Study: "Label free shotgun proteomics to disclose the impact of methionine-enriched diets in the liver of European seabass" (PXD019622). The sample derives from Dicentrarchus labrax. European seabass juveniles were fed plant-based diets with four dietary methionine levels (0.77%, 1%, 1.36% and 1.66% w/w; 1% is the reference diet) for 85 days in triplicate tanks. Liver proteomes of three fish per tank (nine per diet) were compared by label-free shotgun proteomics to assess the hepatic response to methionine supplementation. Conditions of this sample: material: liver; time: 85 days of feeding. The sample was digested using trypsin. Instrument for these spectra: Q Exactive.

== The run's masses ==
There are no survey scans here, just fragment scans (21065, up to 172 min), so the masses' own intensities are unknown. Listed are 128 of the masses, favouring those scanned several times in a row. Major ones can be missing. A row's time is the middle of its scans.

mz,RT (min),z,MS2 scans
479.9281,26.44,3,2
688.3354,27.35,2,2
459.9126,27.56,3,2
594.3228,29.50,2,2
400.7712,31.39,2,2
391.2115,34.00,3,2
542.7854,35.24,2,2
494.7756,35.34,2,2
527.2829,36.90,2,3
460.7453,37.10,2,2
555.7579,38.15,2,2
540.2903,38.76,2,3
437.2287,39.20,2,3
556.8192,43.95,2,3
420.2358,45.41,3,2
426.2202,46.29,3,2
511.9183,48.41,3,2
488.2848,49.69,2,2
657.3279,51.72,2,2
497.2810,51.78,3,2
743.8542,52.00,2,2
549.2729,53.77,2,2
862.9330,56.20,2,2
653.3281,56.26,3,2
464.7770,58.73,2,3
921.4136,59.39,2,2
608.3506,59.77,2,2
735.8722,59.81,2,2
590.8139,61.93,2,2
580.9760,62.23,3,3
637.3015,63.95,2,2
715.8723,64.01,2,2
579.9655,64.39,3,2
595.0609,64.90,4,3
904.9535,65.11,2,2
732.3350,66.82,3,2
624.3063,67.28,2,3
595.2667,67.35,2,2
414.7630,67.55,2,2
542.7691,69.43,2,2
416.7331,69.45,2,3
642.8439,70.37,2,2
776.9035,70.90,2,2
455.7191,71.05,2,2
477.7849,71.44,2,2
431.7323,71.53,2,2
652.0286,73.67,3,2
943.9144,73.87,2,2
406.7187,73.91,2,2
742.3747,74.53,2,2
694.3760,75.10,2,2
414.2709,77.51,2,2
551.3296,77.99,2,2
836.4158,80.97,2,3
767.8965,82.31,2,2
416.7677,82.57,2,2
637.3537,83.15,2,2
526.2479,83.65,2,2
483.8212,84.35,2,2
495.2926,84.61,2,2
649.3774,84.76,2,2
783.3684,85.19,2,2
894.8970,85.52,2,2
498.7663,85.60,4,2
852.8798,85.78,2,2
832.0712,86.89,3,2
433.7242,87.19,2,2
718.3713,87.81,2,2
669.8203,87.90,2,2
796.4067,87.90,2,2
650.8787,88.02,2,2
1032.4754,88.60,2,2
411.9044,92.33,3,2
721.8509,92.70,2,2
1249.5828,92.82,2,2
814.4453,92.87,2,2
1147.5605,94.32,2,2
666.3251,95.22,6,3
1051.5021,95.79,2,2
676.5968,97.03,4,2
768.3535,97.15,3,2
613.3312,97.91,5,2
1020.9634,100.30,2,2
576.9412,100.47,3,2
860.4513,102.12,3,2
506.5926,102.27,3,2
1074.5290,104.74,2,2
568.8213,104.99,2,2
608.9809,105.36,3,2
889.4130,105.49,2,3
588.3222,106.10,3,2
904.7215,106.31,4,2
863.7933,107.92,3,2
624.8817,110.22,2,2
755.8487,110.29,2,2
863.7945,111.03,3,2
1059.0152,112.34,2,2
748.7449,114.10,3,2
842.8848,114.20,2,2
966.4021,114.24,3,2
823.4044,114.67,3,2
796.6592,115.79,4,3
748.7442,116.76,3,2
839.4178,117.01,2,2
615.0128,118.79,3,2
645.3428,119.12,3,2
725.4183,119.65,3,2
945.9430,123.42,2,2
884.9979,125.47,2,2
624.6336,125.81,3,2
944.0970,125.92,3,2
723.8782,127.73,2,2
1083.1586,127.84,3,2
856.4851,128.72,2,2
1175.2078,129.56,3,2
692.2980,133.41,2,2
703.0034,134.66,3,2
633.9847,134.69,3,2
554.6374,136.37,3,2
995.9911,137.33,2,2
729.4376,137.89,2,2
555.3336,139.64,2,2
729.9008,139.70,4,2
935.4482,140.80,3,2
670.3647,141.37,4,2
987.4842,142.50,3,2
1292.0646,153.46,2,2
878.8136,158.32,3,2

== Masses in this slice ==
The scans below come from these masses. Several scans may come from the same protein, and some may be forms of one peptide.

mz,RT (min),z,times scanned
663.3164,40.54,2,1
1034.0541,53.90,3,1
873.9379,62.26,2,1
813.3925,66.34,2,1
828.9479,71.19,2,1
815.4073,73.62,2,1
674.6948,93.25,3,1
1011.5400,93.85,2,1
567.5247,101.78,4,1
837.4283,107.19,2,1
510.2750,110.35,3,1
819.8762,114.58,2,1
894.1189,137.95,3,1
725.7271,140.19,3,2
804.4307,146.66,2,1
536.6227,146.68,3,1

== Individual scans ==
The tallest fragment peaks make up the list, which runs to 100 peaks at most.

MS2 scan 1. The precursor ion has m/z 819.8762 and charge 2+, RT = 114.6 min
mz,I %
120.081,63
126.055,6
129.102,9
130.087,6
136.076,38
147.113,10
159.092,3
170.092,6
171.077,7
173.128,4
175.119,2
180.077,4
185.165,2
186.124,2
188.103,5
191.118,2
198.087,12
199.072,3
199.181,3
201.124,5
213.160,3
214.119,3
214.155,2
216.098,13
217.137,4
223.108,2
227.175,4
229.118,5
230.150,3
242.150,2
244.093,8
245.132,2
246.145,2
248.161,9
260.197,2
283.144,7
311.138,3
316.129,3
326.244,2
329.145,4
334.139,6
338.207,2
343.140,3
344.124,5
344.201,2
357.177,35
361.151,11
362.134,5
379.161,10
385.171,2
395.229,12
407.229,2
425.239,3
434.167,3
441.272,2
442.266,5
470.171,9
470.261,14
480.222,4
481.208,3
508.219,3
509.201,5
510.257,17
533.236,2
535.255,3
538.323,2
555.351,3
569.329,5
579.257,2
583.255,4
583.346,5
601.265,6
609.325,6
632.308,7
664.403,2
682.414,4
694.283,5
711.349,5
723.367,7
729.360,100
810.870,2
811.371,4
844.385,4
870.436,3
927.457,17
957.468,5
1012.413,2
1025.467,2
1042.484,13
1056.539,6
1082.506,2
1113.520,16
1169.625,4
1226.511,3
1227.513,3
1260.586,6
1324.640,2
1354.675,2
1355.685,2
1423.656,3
Peaks accounted for:
147.113: y1+
248.161: y2+
395.229: y3+
510.257: y4+
609.325: y5+
723.367: y6+
870.436: y7+
927.457: y8+
1042.484: y9+
1113.520: y10+
1260.586: y11+
1423.656: y12+
216.098: b2+
379.161: b3+
129.102: y1-H2O+
130.087: y1-NH3+
230.150: y2-H2O+
198.087: b2-H2O+
199.072: b2-NH3+
361.151: b3-H2O+
362.134: b3-NH3+
508.219: b4-H2O+
509.201: b4-NH3+
579.257: b5-H2O+
694.283: b6-H2O+
1012.413: b9-H2O+
1226.511: b11-H2O+
188.103: a2+
810.870: prec-H2O++
186.124: int(NV-CO)
214.119: int(NV)
244.093: int(ADG)
283.144: int(YF-CO)
311.138: int(YF)
329.145: int(NVD)
334.139: int(FAD)
434.167: int(DGFN)
120.081: immonium F
136.076: immonium Y
811.371: prec-H2O++ M+1
1227.513: b11-H2O+ M+1
Sequence: QSYFADGFNVDFTK
ID confidence: confident, 99%
Alternative assignments: nothing close
Another precursor seems to contribute: LDQILVLDPPC(cam)DLK [z=2] - b2+ 229.118, y2+ 260.197, b3+ 357.177, b4+ 470.261, y4+ 535.255, b5+ 583.346, y5+ 632.308, b6+ 682.414, y6+ 729.360, y7+ 844.385, y8+ 957.468, y9+ 1056.539, y10+ 1169.625

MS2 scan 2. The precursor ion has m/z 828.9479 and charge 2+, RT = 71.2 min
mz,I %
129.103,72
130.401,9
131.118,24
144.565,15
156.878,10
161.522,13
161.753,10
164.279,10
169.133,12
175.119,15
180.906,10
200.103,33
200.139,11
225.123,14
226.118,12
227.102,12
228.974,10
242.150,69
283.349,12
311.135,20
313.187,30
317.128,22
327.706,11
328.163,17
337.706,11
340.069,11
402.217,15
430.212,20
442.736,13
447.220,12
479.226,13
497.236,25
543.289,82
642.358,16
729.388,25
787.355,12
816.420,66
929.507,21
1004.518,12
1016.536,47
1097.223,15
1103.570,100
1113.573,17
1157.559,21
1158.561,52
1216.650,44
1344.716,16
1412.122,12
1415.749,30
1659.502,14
Peaks accounted for:
175.119: y1+
543.289: y5+
642.358: y6+
729.388: y7+
816.420: y8+
929.507: y9+
1016.536: y10+
1103.570: y11+
1216.650: y12+
1344.716: y13+
1415.749: y14+
242.150: b2+
313.187: b3+
225.123: b2-NH3+
200.103: int(QA)
328.163: int(QAQ)
Sequence: IQAQLSSLSSVPAAER
ID confidence: confident, 99%
Alternative assignments: nothing close

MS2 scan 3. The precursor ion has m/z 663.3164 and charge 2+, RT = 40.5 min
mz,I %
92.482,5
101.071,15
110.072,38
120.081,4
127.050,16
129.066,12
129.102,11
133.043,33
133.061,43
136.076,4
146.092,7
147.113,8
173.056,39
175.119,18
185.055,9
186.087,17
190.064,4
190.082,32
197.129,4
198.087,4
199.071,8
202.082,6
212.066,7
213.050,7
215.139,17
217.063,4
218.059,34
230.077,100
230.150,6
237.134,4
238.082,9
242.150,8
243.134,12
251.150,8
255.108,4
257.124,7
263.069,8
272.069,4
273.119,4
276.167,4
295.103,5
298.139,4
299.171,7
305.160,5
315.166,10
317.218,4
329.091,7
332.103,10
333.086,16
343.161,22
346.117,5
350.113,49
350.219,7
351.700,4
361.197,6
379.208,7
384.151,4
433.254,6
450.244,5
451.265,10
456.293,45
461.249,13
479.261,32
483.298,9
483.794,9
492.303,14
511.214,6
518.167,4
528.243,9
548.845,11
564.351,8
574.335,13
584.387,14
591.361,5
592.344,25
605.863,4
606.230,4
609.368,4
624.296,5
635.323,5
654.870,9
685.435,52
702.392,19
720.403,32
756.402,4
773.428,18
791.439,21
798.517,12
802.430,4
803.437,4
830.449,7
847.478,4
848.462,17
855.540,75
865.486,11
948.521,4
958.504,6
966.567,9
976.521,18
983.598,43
Peaks accounted for: nothing assigned
Sequence: no peptide assigned

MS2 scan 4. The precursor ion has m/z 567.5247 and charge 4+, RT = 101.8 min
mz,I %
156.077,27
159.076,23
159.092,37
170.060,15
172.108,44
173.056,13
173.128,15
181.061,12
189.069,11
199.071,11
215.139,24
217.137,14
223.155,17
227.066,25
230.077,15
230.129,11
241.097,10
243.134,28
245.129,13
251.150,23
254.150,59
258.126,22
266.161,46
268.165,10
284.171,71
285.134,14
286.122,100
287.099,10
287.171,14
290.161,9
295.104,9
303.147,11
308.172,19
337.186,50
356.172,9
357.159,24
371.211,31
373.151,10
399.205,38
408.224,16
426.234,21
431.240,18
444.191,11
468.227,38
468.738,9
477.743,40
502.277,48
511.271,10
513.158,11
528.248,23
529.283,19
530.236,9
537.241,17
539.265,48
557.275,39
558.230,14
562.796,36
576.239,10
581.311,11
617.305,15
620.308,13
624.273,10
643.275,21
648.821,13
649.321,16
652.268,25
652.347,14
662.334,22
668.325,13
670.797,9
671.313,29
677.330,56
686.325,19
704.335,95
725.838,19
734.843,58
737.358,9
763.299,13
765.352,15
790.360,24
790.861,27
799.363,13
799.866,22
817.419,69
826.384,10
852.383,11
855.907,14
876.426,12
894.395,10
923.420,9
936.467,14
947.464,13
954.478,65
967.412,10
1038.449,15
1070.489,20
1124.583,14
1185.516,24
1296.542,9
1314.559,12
Peaks accounted for:
284.171: y2+
431.240: y3+
502.277: y4+
617.305: y5+
704.335: y6+
817.419: y7+
954.478: y8+
477.743: y8++
1124.583: y10+
562.796: y10++
620.308: y11++
648.821: y12++
677.330: y13++
734.843: y14++
799.363: y15++
855.907: y16++
159.076: b2+
426.234: b5+
557.275: b6+
725.838: b15++
266.161: y2-H2O+
686.325: y6-H2O+
936.467: y8-H2O+
468.738: y8-H2O++
668.325: y13-H2O++
790.360: y15-H2O++
254.150: b3-H2O+
408.224: b5-H2O+
539.265: b6-H2O+
652.347: b7-H2O+
529.283: a6+
173.056: int(DG)
189.069: int(GM)
215.139: int(LE-CO)
217.137: int(ML-CO)
223.155: int(LH-CO)
230.077: int(DGG)
243.134: int(LE)
245.129: int(ML)
251.150: int(LH)
268.165: int(LPG)
285.134: int(FH)
286.122: int(PGM)
287.099: int(GGDG)
308.172: int(GLH)
356.172: int(AFH)
399.205: int(LPGM)
528.248: int(PGMLE)
643.275: int(PGMLED)
649.321: y12++ M+1
790.861: y15-H2O++ M+1
799.866: y15++ M+1
Sequence: ASLPGMLEDGGDGLHISDAFHK
ID confidence: confident, 99%
Alternative assignments: nothing close

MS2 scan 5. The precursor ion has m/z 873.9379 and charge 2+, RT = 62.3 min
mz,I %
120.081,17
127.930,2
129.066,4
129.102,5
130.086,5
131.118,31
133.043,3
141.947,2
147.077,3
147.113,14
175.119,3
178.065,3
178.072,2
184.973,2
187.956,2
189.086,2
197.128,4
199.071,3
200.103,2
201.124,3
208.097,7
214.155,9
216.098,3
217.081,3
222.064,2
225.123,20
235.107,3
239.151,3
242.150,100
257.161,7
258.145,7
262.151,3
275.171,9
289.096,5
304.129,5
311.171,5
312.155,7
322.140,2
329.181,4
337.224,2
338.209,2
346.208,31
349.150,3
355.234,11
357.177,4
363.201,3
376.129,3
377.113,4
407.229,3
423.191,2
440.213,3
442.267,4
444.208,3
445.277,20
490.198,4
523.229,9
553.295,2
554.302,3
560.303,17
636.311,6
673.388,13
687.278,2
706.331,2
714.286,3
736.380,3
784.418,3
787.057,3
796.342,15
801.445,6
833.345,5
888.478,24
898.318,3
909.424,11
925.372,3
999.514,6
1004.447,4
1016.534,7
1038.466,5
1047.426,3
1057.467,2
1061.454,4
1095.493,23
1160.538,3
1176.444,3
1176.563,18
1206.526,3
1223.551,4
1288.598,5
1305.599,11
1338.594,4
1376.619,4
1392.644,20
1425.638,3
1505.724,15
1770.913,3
Peaks accounted for:
147.113: y1+
275.171: y2+
346.208: y3+
445.277: y4+
560.303: y5+
673.388: y6+
801.445: y7+
888.478: y8+
1016.534: y9+
1176.563: y10+
1305.599: y11+
1392.644: y12+
1505.724: y13+
242.150: b2+
355.234: b3+
442.267: b4+
129.102: y1-H2O+
130.086: y1-NH3+
257.161: y2-H2O+
258.145: y2-NH3+
329.181: y3-NH3+
784.418: y7-NH3+
999.514: y9-NH3+
225.123: b2-NH3+
337.224: b3-H2O+
338.209: b3-NH3+
553.295: b5-H2O+
1057.467: b9-NH3+
214.155: a2+
189.086: int(SE-CO)
199.071: int(SE-H2O)
200.103: int(AQ)
201.124: int(LS)
216.098: int(QS)
217.081: int(SE)
289.096: int(C(cam)Q)
357.177: int(QLD)
376.129: int(C(cam)QS)
377.113: int(SEC(cam))
444.208: int(SQLD)
490.198: int(LSEC(cam))
133.043: immonium C(cam)
Sequence: LQLSEC(cam)QSQLDVAQK
ID confidence: confident, 99%
Alternative assignments: nothing close
Another precursor seems to contribute: SSFSNQGEIC(cam)LC(cam)TSR [z=2] - y1+ 175.119, y2+ 262.151, b3+ 322.140, y3+ 363.201, y4+ 523.229, y5+ 636.311, y6+ 796.342, y7+ 909.424, y8+ 1038.466, y9+ 1095.493, y10+ 1223.551

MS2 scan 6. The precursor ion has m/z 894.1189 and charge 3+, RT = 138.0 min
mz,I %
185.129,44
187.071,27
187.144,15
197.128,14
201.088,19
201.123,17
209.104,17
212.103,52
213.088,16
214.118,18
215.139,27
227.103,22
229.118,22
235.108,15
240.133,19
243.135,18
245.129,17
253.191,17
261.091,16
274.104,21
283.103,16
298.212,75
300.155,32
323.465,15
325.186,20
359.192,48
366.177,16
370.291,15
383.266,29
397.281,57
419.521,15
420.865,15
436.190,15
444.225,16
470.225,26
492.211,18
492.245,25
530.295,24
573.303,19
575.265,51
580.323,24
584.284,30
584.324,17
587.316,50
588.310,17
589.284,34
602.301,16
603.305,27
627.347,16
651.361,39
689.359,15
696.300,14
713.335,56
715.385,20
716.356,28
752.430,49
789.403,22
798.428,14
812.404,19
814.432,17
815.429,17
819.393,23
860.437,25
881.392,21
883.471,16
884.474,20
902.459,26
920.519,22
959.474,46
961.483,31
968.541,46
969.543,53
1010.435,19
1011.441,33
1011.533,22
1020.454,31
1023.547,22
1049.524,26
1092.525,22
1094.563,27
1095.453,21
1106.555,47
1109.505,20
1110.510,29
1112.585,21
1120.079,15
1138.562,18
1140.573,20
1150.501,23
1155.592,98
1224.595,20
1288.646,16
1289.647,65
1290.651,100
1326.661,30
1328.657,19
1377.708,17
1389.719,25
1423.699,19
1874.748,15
Peaks accounted for: nothing assigned
Sequence: unassigned

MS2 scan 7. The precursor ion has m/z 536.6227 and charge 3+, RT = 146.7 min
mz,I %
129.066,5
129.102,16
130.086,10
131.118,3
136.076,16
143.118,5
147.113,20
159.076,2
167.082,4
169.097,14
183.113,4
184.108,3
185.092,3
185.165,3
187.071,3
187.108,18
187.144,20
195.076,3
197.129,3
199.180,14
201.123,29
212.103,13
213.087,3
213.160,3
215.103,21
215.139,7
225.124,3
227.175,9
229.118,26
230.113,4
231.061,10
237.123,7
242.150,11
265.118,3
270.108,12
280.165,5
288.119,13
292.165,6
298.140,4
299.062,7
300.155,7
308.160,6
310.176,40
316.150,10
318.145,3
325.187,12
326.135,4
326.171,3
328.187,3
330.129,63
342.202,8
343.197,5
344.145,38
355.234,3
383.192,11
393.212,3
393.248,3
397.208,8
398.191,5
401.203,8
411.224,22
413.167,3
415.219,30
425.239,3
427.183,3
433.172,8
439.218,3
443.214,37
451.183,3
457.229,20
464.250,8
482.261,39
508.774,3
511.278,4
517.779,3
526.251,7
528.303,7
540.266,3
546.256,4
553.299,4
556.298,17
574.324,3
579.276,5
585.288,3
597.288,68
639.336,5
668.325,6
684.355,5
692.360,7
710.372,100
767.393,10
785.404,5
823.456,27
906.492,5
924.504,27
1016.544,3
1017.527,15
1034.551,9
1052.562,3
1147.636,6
Peaks accounted for:
147.113: y1+
310.176: y2+
411.224: y3+
482.261: y4+
597.288: y5+
710.372: y6+
823.456: y7+
924.504: y8+
1052.562: y9+
215.103: b2+
330.129: b3+
443.214: b4+
556.298: b5+
684.355: b6+
785.404: b7+
129.102: y1-H2O+
130.086: y1-NH3+
292.165: y2-H2O+
393.212: y3-H2O+
464.250: y4-H2O+
579.276: y5-H2O+
692.360: y6-H2O+
906.492: y8-H2O+
1034.551: y9-H2O+
517.779: y9-H2O++
1147.636: y10-H2O+
574.324: y10-H2O++
767.393: b7-H2O+
187.108: a2+
415.219: a4+
528.303: a5+
159.076: int(DA-CO)
187.071: int(DA)
187.144: int(TL-CO)
197.129: int(TL-H2O)
199.180: int(IL-CO)
201.123: int(DI-CO)
212.103: int(QT-H2O)
215.139: int(TL)
227.175: int(IL)
229.118: int(DI)
230.113: int(QT)
231.061: int(DD)
237.123: int(TY-CO)
242.150: int(LQ)
265.118: int(TY)
270.108: int(DAT-H2O)
288.119: int(DAT)
300.155: int(IDA)
325.187: int(LQT-H2O)
342.202: int(DIL)
343.197: int(LQT)
344.145: int(DDI)
355.234: int(ILQ)
401.203: int(IDAT)
451.183: int(DATY)
457.229: int(DDIL)
136.076: immonium Y
Sequence: VDDILQTLIDATYK
ID confidence: confident, 99%
Alternative assignments: nothing close

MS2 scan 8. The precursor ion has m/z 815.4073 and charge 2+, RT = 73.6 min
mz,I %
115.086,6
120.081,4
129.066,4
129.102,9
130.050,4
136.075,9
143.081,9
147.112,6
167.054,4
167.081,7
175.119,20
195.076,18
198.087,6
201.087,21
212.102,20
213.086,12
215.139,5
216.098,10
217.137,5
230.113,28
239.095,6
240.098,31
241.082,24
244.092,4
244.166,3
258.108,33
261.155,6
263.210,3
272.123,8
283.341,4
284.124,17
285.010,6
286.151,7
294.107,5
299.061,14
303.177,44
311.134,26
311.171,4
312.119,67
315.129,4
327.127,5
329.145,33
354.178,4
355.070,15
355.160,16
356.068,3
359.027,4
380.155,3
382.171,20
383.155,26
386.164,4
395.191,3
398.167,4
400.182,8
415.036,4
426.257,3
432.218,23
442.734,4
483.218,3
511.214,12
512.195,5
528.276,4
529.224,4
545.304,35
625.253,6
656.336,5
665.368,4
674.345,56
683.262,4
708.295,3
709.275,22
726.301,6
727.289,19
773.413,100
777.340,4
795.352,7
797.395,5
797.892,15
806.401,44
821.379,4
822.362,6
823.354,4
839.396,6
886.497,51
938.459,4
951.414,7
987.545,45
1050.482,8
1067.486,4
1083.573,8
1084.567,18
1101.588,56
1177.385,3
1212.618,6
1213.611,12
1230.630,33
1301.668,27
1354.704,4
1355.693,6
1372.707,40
Peaks accounted for:
175.119: y1+
303.177: y2+
432.218: y3+
545.304: y4+
674.345: y5+
773.413: y6+
886.497: y7+
987.545: y8+
1101.588: y9+
1230.630: y10+
1301.668: y11+
1372.707: y12+
258.108: b2+
329.145: b3+
400.182: b4+
529.224: b5+
286.151: y2-NH3+
528.276: y4-NH3+
656.336: y5-H2O+
1083.573: y9-H2O+
1084.567: y9-NH3+
1212.618: y10-H2O+
1213.611: y10-NH3+
1354.704: y12-H2O+
240.098: b2-H2O+
241.082: b2-NH3+
311.134: b3-H2O+
312.119: b3-NH3+
382.171: b4-H2O+
383.155: b4-NH3+
511.214: b5-H2O+
512.195: b5-NH3+
625.253: b6-H2O+
726.301: b7-H2O+
727.289: b7-NH3+
839.396: b8-H2O+
938.459: b9-H2O+
230.113: a2+
806.401: prec-H2O++
115.086: int(AA-CO)
143.081: int(AA)
198.087: int(NT-H2O)
201.087: int(EA)
215.139: int(TI)
216.098: int(NT)
244.092: int(EN)
272.123: int(EAA)
315.129: int(AEN)
386.164: int(AAEN)
Sequence: QEAAENTIVELEQR
ID confidence: confident, 99%
Alternative assignments: nothing close

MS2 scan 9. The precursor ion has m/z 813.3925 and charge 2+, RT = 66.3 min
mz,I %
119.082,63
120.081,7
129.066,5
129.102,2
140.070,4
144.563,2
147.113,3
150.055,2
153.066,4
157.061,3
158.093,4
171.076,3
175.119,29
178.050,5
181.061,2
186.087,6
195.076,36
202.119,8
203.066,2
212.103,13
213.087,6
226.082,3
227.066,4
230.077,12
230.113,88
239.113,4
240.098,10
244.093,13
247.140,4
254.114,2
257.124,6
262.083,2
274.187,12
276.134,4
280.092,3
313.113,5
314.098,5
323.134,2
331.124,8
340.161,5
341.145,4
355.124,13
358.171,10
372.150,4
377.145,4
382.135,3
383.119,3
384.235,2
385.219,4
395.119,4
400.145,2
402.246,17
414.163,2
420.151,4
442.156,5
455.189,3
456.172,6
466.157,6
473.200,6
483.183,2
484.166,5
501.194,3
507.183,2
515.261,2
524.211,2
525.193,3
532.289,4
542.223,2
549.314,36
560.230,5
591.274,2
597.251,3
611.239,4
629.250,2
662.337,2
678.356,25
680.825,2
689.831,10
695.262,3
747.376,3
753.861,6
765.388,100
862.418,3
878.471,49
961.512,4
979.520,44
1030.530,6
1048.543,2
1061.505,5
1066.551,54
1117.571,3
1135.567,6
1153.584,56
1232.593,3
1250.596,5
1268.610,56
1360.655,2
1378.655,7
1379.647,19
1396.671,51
Peaks accounted for:
175.119: y1+
274.187: y2+
402.246: y3+
549.314: y4+
678.356: y5+
765.388: y6+
878.471: y7+
979.520: y8+
1066.551: y9+
1153.584: y10+
1268.610: y11+
1396.671: y12+
230.113: b2+
358.171: b3+
473.200: b4+
560.230: b5+
158.093: y1-NH3+
384.235: y3-H2O+
385.219: y3-NH3+
532.289: y4-NH3+
747.376: y6-H2O+
961.512: y8-H2O+
1048.543: y9-H2O+
1135.567: y10-H2O+
1250.596: y11-H2O+
1378.655: y12-H2O+
1379.647: y12-NH3+
689.831: y12-H2O++
753.861: y13-H2O++
212.103: b2-H2O+
213.087: b2-NH3+
340.161: b3-H2O+
341.145: b3-NH3+
455.189: b4-H2O+
456.172: b4-NH3+
542.223: b5-H2O+
629.250: b6-H2O+
202.119: a2+
203.066: int(DS)
244.093: int(QD)
257.124: int(QQ)
276.134: int(FQ)
313.113: int(QDS-H2O)
331.124: int(QDS)
372.150: int(QQD)
120.081: immonium F
Sequence: TQQDSSTLSEFQVR
ID confidence: confident, 99%
Alternative assignments: nothing close
Another precursor seems to contribute: DNFWAQAEKEEEK [z=2] - y1+ 147.113, b2+ 230.077, b3+ 377.145, y5+ 662.337, y7+ 862.418, y9+ 1061.505

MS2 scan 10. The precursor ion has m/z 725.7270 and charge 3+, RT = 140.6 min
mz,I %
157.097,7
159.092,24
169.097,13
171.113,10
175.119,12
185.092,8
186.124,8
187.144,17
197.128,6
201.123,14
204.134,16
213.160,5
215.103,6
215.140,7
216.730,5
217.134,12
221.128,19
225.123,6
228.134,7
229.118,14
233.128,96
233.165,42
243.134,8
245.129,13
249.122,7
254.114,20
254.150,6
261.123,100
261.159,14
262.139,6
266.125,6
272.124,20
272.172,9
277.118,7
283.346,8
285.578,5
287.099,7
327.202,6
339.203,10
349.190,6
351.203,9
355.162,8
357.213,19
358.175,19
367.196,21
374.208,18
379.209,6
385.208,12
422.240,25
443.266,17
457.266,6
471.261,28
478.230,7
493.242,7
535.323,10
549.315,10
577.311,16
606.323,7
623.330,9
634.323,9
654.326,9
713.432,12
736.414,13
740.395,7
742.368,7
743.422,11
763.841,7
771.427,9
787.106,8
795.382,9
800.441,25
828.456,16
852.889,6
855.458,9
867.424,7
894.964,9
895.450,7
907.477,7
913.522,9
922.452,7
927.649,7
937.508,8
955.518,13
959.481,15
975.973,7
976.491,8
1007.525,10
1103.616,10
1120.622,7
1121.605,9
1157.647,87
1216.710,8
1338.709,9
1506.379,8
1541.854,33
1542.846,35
Peaks accounted for:
204.134: y2+
351.203: y3+
422.240: y4+
535.323: y5+
743.422: y7+
800.441: y8+
913.522: y9+
457.266: y9++
1157.647: y11+
1541.854: y15+
771.427: y15++
261.123: b2+
358.175: b3+
634.323: b5+
186.124: y2-H2O+
233.128: a2+
254.114: int(PSS-H2O)
266.125: int(GHA)
272.124: int(PSS)
374.208: int(PYI)
379.209: int(LGHA)
385.208: int(IPSS)
471.261: int(PPYI)
623.330: int(PFLGHA)
1542.846: y15+ M+1
Sequence: YPPYIPSSIPFLGHAIAFGK
ID confidence: confident, 99%
Alternative assignments: nothing close
Another precursor seems to contribute: LFEAEEQDLFKDIQSLPR [z=3] - y1+ 175.119, b2+ 261.159, y2+ 272.172, y6+ 713.432, y7+ 828.456, y9+ 1103.616, y10+ 1216.710

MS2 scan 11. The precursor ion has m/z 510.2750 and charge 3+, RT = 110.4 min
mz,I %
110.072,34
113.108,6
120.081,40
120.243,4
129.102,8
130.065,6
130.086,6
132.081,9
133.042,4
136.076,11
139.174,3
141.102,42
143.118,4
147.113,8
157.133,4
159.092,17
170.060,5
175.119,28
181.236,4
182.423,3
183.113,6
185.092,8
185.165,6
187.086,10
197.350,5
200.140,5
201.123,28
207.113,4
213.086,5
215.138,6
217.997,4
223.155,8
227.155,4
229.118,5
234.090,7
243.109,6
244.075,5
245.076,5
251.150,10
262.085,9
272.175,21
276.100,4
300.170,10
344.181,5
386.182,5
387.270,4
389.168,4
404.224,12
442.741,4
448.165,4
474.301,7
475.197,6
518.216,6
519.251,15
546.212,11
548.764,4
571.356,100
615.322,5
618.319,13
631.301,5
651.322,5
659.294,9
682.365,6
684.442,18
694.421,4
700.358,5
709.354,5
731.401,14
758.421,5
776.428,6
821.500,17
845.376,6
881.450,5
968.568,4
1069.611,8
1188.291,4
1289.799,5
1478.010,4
Peaks accounted for:
175.119: y1+
387.270: y3+
474.301: y4+
571.356: y5+
684.442: y6+
821.500: y7+
968.568: y8+
1069.611: y9+
615.322: y10++
300.170: b2+
845.376: b6+
519.251: b8-H2O++
272.175: a2+
183.113: int(SL-H2O)
185.092: int(PS)
201.123: int(SL)
223.155: int(HI-CO)
234.090: int(C(cam)T-CO)
244.075: int(C(cam)T-H2O)
251.150: int(HI)
262.085: int(C(cam)T)
386.182: int(TFH)
448.165: int(WC(cam)T)
546.212: int(C(cam)TFH)
110.072: immonium H
120.081: immonium F
133.042: immonium C(cam)
159.092: immonium W
Sequence: LWC(cam)TFHIPSLVR
ID confidence: confident, 99%
Alternative assignments: nothing close

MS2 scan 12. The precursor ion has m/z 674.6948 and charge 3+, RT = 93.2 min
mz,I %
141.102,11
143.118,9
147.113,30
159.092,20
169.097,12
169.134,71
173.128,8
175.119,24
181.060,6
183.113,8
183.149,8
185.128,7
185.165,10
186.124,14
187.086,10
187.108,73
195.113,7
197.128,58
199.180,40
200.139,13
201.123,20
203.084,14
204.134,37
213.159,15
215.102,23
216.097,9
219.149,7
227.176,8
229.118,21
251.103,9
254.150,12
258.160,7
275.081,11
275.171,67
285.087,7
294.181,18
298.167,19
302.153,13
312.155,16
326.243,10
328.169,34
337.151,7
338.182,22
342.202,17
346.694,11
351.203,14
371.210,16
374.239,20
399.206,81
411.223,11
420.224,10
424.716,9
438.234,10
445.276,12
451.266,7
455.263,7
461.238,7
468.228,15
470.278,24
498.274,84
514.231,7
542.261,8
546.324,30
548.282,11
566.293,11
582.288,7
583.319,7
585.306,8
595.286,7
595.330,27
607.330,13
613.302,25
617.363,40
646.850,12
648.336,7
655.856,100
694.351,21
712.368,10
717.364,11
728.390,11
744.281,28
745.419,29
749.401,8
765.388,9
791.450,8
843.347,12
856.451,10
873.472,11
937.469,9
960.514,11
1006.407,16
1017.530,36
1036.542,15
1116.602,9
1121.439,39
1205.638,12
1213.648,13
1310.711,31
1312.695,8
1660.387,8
Peaks accounted for:
147.113: y1+
204.134: y2+
275.171: y3+
374.239: y4+
445.276: y5+
546.324: y6+
617.363: y7+
745.419: y8+
873.472: y9+
960.514: y10+
1017.530: y11+
1116.602: y12+
1213.648: y13+
607.330: y13++
1310.711: y14+
655.856: y14++
215.102: b2+
312.155: b3+
411.223: b4+
542.261: b5+
613.302: b6+
712.368: b7+
186.124: y2-H2O+
728.390: y8-NH3+
856.451: y9-NH3+
646.850: y14-H2O++
595.286: b6-H2O+
187.108: a2+
585.306: a6+
254.150: int(PVG)
294.181: int(VPP)
302.153: int(VMA)
328.169: int(PVM)
351.203: int(PPVG)
399.206: int(PVMA)
438.234: int(PPVGS)
498.274: int(PVMAV)
566.293: int(PPVGSQ)
595.330: int(PVMAVP)
Sequence: DVPVMAVPPVGSQQATAVAGK
ID confidence: confident, 99%
Alternative assignments: nothing close

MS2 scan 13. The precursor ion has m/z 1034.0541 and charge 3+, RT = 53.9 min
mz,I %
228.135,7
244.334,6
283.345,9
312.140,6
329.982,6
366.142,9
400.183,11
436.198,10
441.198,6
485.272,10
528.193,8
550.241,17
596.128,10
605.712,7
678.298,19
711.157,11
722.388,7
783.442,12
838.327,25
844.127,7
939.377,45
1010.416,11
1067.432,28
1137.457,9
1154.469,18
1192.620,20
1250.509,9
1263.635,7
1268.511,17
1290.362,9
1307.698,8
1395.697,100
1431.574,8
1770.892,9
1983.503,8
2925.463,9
Peaks accounted for:
436.198: y3+
550.241: y4+
678.298: y5+
838.327: y6+
939.377: y7+
1010.416: y8+
1067.432: y9+
1154.469: y10+
1268.511: y11+
1431.574: y12+
228.135: b2+
400.183: b4+
1250.509: y11-H2O+
596.128: int(C(cam)DC(cam)C(cam))
Sequence: INDGIC(cam)DC(cam)C(cam)DTTDEYNSGATC(cam)QNTC(cam)R
ID confidence: fairly confident, 90%
Alternative assignments: nothing close

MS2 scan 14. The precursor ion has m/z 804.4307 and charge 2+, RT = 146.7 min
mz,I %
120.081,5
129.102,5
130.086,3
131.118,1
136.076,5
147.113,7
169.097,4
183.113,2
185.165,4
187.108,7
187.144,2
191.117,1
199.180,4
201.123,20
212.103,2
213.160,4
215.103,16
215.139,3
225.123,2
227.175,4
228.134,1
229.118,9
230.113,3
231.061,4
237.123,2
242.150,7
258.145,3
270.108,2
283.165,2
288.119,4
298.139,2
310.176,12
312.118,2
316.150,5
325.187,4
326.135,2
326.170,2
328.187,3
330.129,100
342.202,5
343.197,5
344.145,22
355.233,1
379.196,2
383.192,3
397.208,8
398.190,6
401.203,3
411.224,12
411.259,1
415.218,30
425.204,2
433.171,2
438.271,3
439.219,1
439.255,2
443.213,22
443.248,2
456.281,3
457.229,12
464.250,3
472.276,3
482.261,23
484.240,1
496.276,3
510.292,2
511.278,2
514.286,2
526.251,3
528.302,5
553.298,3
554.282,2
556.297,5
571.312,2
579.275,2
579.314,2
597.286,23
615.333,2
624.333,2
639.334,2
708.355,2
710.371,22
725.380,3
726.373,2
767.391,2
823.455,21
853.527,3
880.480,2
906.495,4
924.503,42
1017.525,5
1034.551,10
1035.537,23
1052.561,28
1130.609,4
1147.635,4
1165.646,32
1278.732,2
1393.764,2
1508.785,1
Same neutral mass as scan 7, at another charge and at about the same time. Shared peaks include scan 7's y2+, y3+, y4+, y5+, y6+, y7+, y8+ and y9+.
Peaks accounted for:
147.113: y1+
310.176: y2+
411.224: y3+
482.261: y4+
597.286: y5+
710.371: y6+
823.455: y7+
924.503: y8+
1052.561: y9+
1165.646: y10+
1278.732: y11+
1393.764: y12+
1508.785: y13+
215.103: b2+
330.129: b3+
443.213: b4+
556.297: b5+
129.102: y1-H2O+
130.086: y1-NH3+
464.250: y4-H2O+
579.275: y5-H2O+
906.495: y8-H2O+
1034.551: y9-H2O+
1035.537: y9-NH3+
1147.635: y10-H2O+
312.118: b3-H2O+
425.204: b4-H2O+
767.391: b7-H2O+
880.480: b8-H2O+
187.108: a2+
415.218: a4+
528.302: a5+
187.144: int(TL-CO)
199.180: int(IL-CO)
201.123: int(DI-CO)
212.103: int(QT-H2O)
215.139: int(TL)
227.175: int(IL)
229.118: int(DI)
230.113: int(QT)
231.061: int(DD)
242.150: int(LQ)
270.108: int(DAT-H2O)
288.119: int(DAT)
325.187: int(LQT-H2O)
342.202: int(DIL)
343.197: int(LQT)
344.145: int(DDI)
355.233: int(ILQ)
401.203: int(IDAT)
443.248: int(TLID)
456.281: int(ILQT)
457.229: int(DDIL)
136.076: immonium Y
Sequence: VDDILQTLIDATYK
ID confidence: confident, 99%
Alternative assignments: nothing close

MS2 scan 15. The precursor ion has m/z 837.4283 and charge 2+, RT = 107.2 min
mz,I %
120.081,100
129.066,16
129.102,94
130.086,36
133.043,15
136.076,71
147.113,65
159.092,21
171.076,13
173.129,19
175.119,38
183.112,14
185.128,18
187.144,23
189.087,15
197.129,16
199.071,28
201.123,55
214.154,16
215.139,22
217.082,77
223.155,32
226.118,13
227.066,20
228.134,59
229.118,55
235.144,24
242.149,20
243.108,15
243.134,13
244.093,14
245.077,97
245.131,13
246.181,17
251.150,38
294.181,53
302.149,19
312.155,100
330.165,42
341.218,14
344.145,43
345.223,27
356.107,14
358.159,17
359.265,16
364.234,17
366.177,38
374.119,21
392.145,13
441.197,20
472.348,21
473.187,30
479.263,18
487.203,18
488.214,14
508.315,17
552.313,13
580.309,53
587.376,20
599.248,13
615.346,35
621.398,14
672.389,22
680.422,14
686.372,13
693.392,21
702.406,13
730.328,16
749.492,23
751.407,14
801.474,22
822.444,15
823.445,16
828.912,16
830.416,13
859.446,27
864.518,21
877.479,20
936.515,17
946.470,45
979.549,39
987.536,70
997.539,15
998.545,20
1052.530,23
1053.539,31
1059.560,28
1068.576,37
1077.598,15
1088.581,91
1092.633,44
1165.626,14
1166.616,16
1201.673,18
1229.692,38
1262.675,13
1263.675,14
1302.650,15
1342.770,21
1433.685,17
Peaks accounted for:
147.113: y1+
246.181: y2+
359.265: y3+
472.348: y4+
587.376: y5+
702.406: y6+
801.474: y7+
987.536: y9+
1088.581: y10+
1201.673: y11+
229.118: b2+
344.145: b3+
473.187: b4+
129.102: y1-H2O+
130.086: y1-NH3+
201.123: a2+
828.912: prec-NH3++
356.107: int(EDE-H2O)
358.159: int(DEL)
374.119: int(EDE)
487.203: int(EDEL)
Sequence: VEDELTGEVDDIIVK
ID confidence: confident, 99%
Alternative assignments: nothing close
Another precursor seems to contribute: DEFTNTC(cam)AADSEIETAYKDVAR [z=3] - y1+ 175.119, b2+ 245.077, y3+ 345.223, b3+ 392.145, y6+ 751.407, y7+ 822.444, y9+ 1052.530, y10+ 1165.626

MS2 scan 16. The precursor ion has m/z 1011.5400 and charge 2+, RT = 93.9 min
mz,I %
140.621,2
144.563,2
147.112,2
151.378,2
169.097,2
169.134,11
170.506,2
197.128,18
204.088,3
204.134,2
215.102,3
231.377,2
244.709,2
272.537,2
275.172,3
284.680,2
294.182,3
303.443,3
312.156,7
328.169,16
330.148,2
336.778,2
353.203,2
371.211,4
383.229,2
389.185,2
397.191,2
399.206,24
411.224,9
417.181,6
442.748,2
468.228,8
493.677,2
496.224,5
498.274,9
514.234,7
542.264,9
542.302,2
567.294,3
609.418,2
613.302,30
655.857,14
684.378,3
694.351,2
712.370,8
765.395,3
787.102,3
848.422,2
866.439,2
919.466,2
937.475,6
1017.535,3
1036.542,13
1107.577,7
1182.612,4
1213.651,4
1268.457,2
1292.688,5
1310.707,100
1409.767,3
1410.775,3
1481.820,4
Same neutral mass as scan 12, at another charge. Shared peaks include that scan's b7+, y1+, y2+, y3+, y11+, y13+, y14+ and y14++.
Peaks accounted for:
147.112: y1+
204.134: y2+
275.172: y3+
1017.535: y11+
1213.651: y13+
1310.707: y14+
655.857: y14++
1409.767: y15+
215.102: b2+
312.156: b3+
411.224: b4+
542.264: b5+
613.302: b6+
712.370: b7+
1292.688: y14-H2O+
383.229: a4+
684.378: a7+
169.134: int(VP-CO)
197.128: int(VP)
294.182: int(VPP)
328.169: int(PVM)
399.206: int(PVMA)
498.274: int(PVMAV)
1410.775: y15+ M+1
Sequence: DVPVMAVPPVGSQQATAVAGK
ID confidence: confident, 99%
Alternative assignments: nothing close

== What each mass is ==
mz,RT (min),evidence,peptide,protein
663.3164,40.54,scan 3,unknown,-
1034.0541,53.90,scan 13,INDGIC(cam)DC(cam)C(cam)DTTDEYNSGATC(cam)QNTC(cam)R,prkcsh
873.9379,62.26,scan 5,LQLSEC(cam)QSQLDVAQK,Ribosome binding protein 1a (A0A8C4DB07)
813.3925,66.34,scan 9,TQQDSSTLSEFQVR,Ribosome binding protein 1a (A0A8C4DB07)
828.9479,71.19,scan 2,IQAQLSSLSSVPAAER,Signal transducer and activator of transcription (A0A8P4KMN0)
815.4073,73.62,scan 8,QEAAENTIVELEQR,Ribosome binding protein 1a (A0A8C4DB07)
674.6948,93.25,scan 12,DVPVMAVPPVGSQQATAVAGK,Ribosome binding protein 1a (A0A8C4DB07)
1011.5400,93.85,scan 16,DVPVMAVPPVGSQQATAVAGK,Ribosome binding protein 1a (A0A8C4DB07)
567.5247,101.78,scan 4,ASLPGMLEDGGDGLHISDAFHK,serpinc1
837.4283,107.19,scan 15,VEDELTGEVDDIIVK,Transcriptional repressor CTCF (A0A8C4F3L4)
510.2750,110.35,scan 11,LWC(cam)TFHIPSLVR,aldose reductase (A0A8C4I0I2)
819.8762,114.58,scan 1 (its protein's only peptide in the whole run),QSYFADGFNVDFTK,Thyroxine-binding globulin (A0A8P4KNY5) (rests on one peptide)
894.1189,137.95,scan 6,unknown,-
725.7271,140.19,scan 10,YPPYIPSSIPFLGHAIAFGK,Lanosterol 14-alpha demethylase (A0A8P4K4J6)
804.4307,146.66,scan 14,VDDILQTLIDATYK,Lanosterol 14-alpha demethylase (A0A8P4K4J6)
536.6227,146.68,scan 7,VDDILQTLIDATYK,Lanosterol 14-alpha demethylase (A0A8P4K4J6)

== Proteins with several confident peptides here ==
- Scans 5, 8, 9, 12 and 16: 4 peptides of Ribosome binding protein 1a (A0A8C4DB07). These scans cover residues 314-334, 622-635, 726-739 and 977-991 of its 1160 residues.
- Scans 7, 10 and 14: 2 peptides of Lanosterol 14-alpha demethylase (A0A8P4K4J6). These scans cover residues 63-82 and 281-294 of its 506 residues.